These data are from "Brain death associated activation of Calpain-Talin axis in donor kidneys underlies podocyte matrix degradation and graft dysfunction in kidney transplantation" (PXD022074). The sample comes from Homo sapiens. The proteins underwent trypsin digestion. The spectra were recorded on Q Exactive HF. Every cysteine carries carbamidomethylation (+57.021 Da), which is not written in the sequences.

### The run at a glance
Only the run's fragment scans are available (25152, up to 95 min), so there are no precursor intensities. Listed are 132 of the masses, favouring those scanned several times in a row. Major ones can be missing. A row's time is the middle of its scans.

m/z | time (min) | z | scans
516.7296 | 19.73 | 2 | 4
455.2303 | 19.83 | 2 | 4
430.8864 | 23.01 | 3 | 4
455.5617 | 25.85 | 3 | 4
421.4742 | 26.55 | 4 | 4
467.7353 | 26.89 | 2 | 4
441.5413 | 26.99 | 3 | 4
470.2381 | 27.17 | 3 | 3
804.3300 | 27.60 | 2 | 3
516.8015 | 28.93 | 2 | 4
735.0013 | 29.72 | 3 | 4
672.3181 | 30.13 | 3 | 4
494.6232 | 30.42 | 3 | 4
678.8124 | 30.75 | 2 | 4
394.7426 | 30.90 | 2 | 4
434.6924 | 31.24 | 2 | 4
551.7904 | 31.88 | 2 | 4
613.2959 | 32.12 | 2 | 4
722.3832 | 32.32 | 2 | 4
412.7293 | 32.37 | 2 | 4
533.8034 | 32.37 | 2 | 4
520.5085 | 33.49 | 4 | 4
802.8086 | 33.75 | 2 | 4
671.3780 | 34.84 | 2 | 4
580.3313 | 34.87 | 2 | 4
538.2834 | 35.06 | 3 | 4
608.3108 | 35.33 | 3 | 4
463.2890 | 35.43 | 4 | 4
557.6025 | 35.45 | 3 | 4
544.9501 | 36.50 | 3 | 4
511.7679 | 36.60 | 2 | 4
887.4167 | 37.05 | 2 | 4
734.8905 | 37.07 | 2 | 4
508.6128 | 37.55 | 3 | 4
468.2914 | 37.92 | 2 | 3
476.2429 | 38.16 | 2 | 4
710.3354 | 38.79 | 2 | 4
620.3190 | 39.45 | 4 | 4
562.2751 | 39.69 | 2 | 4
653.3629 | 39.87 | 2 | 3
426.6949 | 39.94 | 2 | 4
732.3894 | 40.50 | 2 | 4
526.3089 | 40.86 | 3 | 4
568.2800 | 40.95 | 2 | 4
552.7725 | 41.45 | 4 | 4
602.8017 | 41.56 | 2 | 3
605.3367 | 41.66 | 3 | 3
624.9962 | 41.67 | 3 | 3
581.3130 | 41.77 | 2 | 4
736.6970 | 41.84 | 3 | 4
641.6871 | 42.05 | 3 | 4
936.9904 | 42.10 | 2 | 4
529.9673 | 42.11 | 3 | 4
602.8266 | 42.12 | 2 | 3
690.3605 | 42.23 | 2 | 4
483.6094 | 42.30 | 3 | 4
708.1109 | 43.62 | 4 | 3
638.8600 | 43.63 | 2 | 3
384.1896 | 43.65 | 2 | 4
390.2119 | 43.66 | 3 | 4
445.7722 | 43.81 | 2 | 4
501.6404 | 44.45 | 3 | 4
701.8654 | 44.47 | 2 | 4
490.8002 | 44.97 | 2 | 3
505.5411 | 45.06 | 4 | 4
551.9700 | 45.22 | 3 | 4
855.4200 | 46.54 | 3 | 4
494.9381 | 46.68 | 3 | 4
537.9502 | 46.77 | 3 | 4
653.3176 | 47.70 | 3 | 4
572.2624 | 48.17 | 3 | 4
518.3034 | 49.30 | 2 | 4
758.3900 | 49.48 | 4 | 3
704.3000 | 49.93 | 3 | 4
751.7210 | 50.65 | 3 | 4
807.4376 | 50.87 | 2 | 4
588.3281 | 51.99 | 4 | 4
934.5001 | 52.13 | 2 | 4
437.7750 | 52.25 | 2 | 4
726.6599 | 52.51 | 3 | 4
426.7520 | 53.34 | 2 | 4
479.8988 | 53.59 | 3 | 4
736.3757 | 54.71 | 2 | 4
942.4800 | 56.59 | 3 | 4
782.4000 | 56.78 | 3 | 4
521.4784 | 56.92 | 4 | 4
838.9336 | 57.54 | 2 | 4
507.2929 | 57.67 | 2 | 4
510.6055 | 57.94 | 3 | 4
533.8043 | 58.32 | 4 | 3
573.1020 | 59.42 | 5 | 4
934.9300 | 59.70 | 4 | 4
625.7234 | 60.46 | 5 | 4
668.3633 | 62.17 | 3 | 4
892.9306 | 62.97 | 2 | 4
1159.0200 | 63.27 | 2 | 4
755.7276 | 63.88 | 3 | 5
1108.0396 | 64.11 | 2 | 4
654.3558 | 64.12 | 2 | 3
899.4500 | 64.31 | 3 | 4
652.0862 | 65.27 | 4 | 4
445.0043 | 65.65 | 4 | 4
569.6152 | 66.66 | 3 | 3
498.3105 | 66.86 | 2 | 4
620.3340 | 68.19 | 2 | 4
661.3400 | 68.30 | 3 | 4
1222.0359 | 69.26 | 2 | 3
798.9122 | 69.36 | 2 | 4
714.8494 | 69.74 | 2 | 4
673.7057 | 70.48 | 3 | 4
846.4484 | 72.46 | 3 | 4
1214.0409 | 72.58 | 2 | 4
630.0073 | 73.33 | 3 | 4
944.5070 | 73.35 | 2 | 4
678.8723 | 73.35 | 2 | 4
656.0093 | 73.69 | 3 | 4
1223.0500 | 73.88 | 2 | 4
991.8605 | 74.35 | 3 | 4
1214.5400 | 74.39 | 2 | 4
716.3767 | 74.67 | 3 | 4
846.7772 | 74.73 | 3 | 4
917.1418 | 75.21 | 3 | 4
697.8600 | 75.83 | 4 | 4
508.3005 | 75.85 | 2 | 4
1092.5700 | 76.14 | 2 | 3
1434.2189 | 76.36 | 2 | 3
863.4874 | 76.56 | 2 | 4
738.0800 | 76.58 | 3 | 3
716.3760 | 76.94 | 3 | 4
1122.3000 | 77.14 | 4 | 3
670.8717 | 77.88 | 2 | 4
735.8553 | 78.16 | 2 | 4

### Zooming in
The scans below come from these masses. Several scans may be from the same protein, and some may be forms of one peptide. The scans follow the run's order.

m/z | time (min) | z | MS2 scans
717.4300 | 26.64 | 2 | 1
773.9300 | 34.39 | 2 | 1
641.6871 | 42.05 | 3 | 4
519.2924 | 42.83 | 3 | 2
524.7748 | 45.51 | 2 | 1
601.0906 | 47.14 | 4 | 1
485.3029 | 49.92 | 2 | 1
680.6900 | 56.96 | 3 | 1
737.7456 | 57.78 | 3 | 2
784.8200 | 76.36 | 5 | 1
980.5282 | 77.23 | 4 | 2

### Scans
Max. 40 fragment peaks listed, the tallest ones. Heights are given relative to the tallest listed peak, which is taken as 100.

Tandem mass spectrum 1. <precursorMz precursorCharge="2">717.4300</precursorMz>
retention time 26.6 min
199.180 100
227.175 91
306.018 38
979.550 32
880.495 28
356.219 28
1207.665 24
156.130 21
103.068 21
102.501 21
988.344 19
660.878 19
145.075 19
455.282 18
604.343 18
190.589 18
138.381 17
What each peak is: y(8) at 880.495 | y(9) at 979.550 | y(11) at 1207.665 | y(11)^2 at 604.343 | y(12)^2 at 660.878 | b(2) at 227.175 | b(3) at 356.219 | b(4) at 455.282 | a(2) at 199.180
Candidates, best first:
1. ILEVVKDKAGPHK - 0.90
Source protein: Cytochrome c oxidase subunit 5A, mitochondrial (COX5A, P20674)

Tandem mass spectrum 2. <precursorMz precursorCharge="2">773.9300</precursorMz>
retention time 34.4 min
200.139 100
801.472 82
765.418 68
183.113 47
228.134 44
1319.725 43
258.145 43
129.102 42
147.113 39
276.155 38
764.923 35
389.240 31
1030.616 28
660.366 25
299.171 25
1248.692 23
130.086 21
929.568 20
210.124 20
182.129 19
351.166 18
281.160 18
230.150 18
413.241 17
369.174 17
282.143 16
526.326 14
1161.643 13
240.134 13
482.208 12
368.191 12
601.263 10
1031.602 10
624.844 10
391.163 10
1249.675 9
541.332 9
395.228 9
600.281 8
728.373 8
What each peak is: y(1) at 147.113 | y(2) at 276.155 | y(3) at 389.240 | y(7) at 801.472 | y(8) at 929.568 | y(9) at 1030.616 | y(11) at 1248.692 | y(11)^2 at 624.844 | y(12) at 1319.725 | y(12)^2 at 660.366 | b(2) at 228.134 | b(3) at 299.171 | y(1)-18 at 129.102 | y(1)-17 at 130.086 | y(2)-18 at 258.145 | b(2)-18 at 210.124 | b(3)-18 at 281.160 | b(3)-17 at 282.143 | b(4)-18 at 368.191 | b(4)-17 at 369.174 | b(6)-18 at 600.281 | b(6)-17 at 601.263 | b(7)-18 at 728.373 | a(2) at 200.139 | precursor-18^2 at 764.923 | precursor-17^2 at 765.418 | internal-TK at 230.150 | internal-ASMT at 391.163 | internal-PTTI at 413.241 | internal-PTTII at 526.326
Candidates, best first:
1. QVASMTKPTTIIEK - 0.99
Source protein: Fatty acid-binding protein, heart (FABP3, P05413)

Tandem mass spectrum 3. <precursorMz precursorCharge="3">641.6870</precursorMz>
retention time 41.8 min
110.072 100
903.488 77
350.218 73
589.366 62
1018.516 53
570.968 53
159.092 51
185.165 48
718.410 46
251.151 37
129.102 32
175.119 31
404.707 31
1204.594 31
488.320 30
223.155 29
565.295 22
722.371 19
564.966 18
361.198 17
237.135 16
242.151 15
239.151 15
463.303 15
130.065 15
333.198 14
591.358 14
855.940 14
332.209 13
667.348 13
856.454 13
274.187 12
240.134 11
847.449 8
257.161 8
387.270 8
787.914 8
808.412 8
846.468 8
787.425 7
What each peak is: y(1) at 175.119 | y(2) at 274.187 | y(3) at 387.270 | y(4) at 488.320 | y(5) at 589.366 | y(6) at 718.410 | y(7) at 846.468 | y(8) at 903.488 | y(9) at 1018.516 | y(10) at 1204.594 | y(13)^2 at 787.425 | y(14)^3 at 570.968 | b(3) at 350.218 | b(4) at 463.303 | b(5) at 591.358 | y(2)-17 at 257.161 | y(12)-17^2 at 722.371 | b(3)-18 at 332.209 | a(2) at 185.165 | internal-HL-28 at 223.155 | internal-VH at 237.135 | internal-LQ at 242.151 | internal-HL at 251.151 | H immonium at 110.072 | W immonium at 159.092
Candidates, best first:
1. LVHLQKWDGQETTLVR - 0.99
Source protein: Fatty acid-binding protein, heart (FABP3, P05413)

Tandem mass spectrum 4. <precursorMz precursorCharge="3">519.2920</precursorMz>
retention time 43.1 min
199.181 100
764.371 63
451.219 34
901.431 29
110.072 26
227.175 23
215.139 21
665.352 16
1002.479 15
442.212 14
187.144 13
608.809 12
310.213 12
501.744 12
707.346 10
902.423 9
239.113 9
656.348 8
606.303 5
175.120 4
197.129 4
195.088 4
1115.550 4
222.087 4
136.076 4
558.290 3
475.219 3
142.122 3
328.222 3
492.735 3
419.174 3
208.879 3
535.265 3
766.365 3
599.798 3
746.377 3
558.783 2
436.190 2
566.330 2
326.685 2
What each peak is: y(1) at 175.120 | y(4) at 535.265 | y(5) at 606.303 | y(6) at 707.346 | y(7) at 764.371 | y(8) at 901.431 | y(8)^2 at 451.219 | y(9) at 1002.479 | y(9)^2 at 501.744 | y(10)^2 at 558.290 | y(11)^2 at 608.809 | y(12)^2 at 665.352 | b(2) at 227.175 | y(3)-17 at 419.174 | y(8)-18^2 at 442.212 | y(9)-18^2 at 492.735 | y(11)-18^2 at 599.798 | y(12)-18^2 at 656.348 | a(2) at 199.181 | internal-LT-28 at 187.144 | internal-HG at 195.088 | internal-LT-18 at 197.129 | internal-LT at 215.139 | internal-TH at 239.113 | internal-ILT-18 at 310.213 | internal-ILT at 328.222 | H immonium at 110.072
Candidates, best first:
1. LILTLTHGTAVCTR - 0.99
Source protein: Fatty acid-binding protein, heart (FABP3, P05413)

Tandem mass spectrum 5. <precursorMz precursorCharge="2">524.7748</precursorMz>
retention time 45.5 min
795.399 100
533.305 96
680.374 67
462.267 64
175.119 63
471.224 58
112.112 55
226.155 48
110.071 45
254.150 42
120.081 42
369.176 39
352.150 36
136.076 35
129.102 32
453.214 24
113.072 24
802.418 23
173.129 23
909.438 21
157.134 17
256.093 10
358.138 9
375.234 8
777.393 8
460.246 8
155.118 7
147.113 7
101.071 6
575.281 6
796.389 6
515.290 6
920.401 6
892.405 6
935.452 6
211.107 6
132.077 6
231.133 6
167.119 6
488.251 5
What each peak is: y(1) at 175.119 | y(3) at 375.234 | y(4) at 462.267 | y(5) at 533.305 | y(6) at 680.374 | y(7) at 795.399 | y(8) at 909.438 | b(2) at 254.150 | b(3) at 369.176 | y(5)-18 at 515.290 | y(7)-18 at 777.393 | y(8)-17 at 892.405 | b(3)-17 at 352.150 | a(1) at 112.112 | a(2) at 226.155 | F immonium at 120.081
Candidates, best first:
1. [Delta:H(2)C(2)]-LNDFASTVR - 0.85
2. something else - 0.15
Source protein: Cytochrome c oxidase subunit 5A, mitochondrial (COX5A, P20674)

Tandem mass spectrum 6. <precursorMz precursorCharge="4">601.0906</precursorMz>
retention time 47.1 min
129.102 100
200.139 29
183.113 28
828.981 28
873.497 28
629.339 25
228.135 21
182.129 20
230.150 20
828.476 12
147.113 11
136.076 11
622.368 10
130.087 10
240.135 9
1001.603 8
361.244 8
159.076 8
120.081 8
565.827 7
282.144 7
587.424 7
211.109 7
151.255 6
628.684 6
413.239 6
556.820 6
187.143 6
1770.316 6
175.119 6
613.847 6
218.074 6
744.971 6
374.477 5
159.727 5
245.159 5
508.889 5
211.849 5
What each peak is: y(1) at 147.113 | y(3) at 361.244 | y(8) at 873.497 | y(9) at 1001.603 | y(10)^2 at 565.827 | y(11)^2 at 622.368 | y(15)^2 at 828.476 | b(2) at 228.135 | y(1)-18 at 129.102 | y(1)-17 at 130.087 | y(10)-18^2 at 556.820 | y(11)-17^2 at 613.847 | b(2)-17 at 211.109 | b(3)-17 at 282.144 | a(2) at 200.139 | internal-PTTI at 413.239
Candidates, best first:
1. QVASMTKPTTIIEKNGDILTLK - 0.90
Source protein: Fatty acid-binding protein, heart (FABP3, P05413)

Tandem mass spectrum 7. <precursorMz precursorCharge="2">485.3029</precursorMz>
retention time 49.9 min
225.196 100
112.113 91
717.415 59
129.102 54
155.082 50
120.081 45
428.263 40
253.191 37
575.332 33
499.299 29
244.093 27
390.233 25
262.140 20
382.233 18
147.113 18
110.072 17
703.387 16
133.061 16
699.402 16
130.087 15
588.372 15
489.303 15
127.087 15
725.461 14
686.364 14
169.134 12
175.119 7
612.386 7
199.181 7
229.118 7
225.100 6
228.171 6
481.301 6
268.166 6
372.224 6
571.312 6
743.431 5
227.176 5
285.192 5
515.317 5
What each peak is: y(1) at 147.113 | y(2) at 262.140 | y(3) at 390.233 | y(4) at 489.303 | y(5) at 588.372 | y(6) at 717.415 | b(2) at 253.191 | b(3) at 382.233 | b(4) at 481.301 | y(1)-18 at 129.102 | y(1)-17 at 130.087 | y(3)-18 at 372.224 | y(6)-18 at 699.402 | a(1) at 112.113 | a(2) at 225.196 | internal-VK at 228.171 | internal-EV at 229.118
Candidates, best first:
1. [Delta:H(2)C(2)]-ILEVVKDK - 0.85
2. something else - 0.15
Source protein: Cytochrome c oxidase subunit 5A, mitochondrial (COX5A, P20674)

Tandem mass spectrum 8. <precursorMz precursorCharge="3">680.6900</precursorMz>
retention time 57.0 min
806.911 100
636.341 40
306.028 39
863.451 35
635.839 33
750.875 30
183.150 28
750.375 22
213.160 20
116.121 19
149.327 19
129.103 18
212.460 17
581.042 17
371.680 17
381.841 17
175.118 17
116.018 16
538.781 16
What each peak is: y(1) at 175.118 | y(10)^2 at 635.839 | y(12)^2 at 750.375 | y(13)^2 at 806.911 | y(14)^2 at 863.451 | b(6)-18 at 636.341 | y(12)^2 M+1 at 750.875
Candidates, best first:
1. ESPLLNDYRGFLAEMKR with an M+1 precursor - 0.90
Source protein: Retrotransposon Gag-like protein 8C (RTL8C, A6ZKI3) (or a close relative)

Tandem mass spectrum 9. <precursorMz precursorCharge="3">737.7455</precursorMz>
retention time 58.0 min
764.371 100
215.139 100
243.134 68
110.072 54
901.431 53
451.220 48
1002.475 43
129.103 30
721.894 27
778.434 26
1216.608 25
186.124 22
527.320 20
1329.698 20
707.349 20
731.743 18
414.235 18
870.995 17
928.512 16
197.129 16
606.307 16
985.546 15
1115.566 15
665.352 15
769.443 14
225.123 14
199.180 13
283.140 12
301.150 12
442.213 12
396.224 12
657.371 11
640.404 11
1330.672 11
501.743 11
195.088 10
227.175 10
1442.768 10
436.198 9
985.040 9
Relative to scan 4, the neutral mass is about 655.36 Da heavier. Shared peaks include scan 4's y(5), y(6), y(7), y(8), y(8)^2, y(9), y(9)^2 and y(12)^2.
What each peak is: y(3) at 436.198 | y(5) at 606.307 | y(6) at 707.349 | y(7) at 764.371 | y(8) at 901.431 | y(8)^2 at 451.220 | y(9) at 1002.475 | y(9)^2 at 501.743 | y(10) at 1115.566 | y(11) at 1216.608 | y(12) at 1329.698 | y(12)^2 at 665.352 | y(13) at 1442.768 | y(13)^2 at 721.894 | y(14)^2 at 778.434 | y(16)^2 at 870.995 | y(17)^2 at 928.512 | y(18)^2 at 985.040 | b(2) at 243.134 | b(7) at 769.443 | y(8)-18^2 at 442.213 | b(2)-18 at 225.123 | a(2) at 215.139 | precursor-18^3 at 731.743 | internal-GK at 186.124 | internal-HG at 195.088 | internal-LI-28 at 199.180 | internal-LI at 227.175 | internal-DGK at 301.150 | internal-IDGK at 414.235 | H immonium at 110.072 | y(18)^2 M+1 at 985.546
Candidates, best first:
1. ELIDGKLILTLTHGTAVCTR - 0.99
Source protein: Fatty acid-binding protein, heart (FABP3, P05413)

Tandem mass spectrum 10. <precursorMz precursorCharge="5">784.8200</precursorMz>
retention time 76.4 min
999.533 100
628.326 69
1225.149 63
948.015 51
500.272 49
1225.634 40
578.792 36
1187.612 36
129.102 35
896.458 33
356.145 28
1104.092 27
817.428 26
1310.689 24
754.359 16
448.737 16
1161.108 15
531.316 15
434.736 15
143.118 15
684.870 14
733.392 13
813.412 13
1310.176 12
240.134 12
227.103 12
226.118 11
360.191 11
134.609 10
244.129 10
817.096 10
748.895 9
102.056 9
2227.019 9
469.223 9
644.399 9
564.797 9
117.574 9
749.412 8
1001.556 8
What each peak is: y(5) at 531.316 | y(6) at 644.399 | y(9) at 999.533 | y(9)^2 at 500.272 | y(11) at 1187.612 | b(3) at 226.118 | b(7) at 733.392 | b(8) at 896.458 | b(8)^2 at 448.737 | b(10)^2 at 578.792 | b(11)^2 at 628.326 | b(12)^2 at 684.870 | b(13)^2 at 748.895 | b(14)^2 at 813.412 | b(16)^2 at 948.015 | b(20)^2 at 1161.108 | b(21)^2 at 1225.634 | b(21)^3 at 817.428 | b(23)^2 at 1310.689 | internal-PE at 227.103 | internal-DK at 244.129 | internal-PEE at 356.145 | internal-PYV at 360.191 | E immonium at 102.056
Candidates, best first:
1. AGPHKEIYPYVIQELRPTLN[Deamidated]ELGISTPEELGLDKV - 0.40
2. something else - 0.60
Source protein: Cytochrome c oxidase subunit 5A, mitochondrial (COX5A, P20674), if the peptide is right

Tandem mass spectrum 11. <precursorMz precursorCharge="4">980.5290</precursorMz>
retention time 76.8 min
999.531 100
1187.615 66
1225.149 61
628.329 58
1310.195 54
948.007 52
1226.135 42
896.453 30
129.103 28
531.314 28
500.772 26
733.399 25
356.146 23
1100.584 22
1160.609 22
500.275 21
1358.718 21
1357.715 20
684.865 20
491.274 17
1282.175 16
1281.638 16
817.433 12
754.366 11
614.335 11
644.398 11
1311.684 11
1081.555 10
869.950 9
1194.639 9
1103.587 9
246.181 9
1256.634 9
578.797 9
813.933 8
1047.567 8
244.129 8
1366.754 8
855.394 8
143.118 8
What each peak is: y(2) at 246.181 | y(5) at 531.314 | y(6) at 644.398 | y(9) at 999.531 | y(9)^2 at 500.275 | y(10) at 1100.584 | y(11) at 1187.615 | y(13) at 1357.715 | b(5) at 491.274 | b(7) at 733.399 | b(8) at 896.453 | b(10)^2 at 578.797 | b(11)^2 at 628.329 | b(12)^2 at 684.865 | b(15)^2 at 869.950 | b(16)^2 at 948.007 | b(19)^2 at 1103.587 | b(20)^2 at 1160.609 | b(21)^2 at 1225.149 | b(23)^2 at 1310.195 | b(24)^2 at 1366.754 | internal-DK at 244.129 | internal-PEE at 356.146 | y(13) M+1 at 1358.718
Candidates, best first:
1. AGPHKEIYPYVIQELRPTLNELGISTPEELGLDKV - 0.99
Source protein: Cytochrome c oxidase subunit 5A, mitochondrial (COX5A, P20674)

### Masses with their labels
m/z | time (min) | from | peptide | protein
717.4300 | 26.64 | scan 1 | ILEVVKDKAGPHK | COX5A
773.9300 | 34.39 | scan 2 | QVASMTKPTTIIEK | FABP3
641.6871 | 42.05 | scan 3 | LVHLQKWDGQETTLVR | FABP3
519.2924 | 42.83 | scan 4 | LILTLTHGTAVCTR | FABP3
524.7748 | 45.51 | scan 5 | [Delta:H(2)C(2)]-LNDFASTVR | COX5A
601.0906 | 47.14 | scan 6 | QVASMTKPTTIIEKNGDILTLK | FABP3
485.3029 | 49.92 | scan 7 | [Delta:H(2)C(2)]-ILEVVKDK | COX5A
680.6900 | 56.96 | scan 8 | ESPLLNDYRGFLAEMKR with an M+1 precursor | RTL8C (or a close relative)
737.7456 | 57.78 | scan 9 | ELIDGKLILTLTHGTAVCTR | FABP3
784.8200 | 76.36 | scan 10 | AGPHKEIYPYVIQELRPTLN[Deamidated]ELGISTPEELGLDKV (only a guess) | COX5A, if the peptide is right
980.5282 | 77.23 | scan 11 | AGPHKEIYPYVIQELRPTLNELGISTPEELGLDKV | COX5A

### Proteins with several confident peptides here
- Scans 1, 5, 7 and 11: 4 peptides of Cytochrome c oxidase subunit 5A, mitochondrial (COX5A, P20674). These scans cover residues 99-150 of its 150 residues. Scan 10 may belong here too.
- Scans 2, 3, 4, 6 and 9: 5 peptides of Fatty acid-binding protein, heart (FABP3, P05413). These scans cover residues 32-53 and 92-127 of its 133 residues.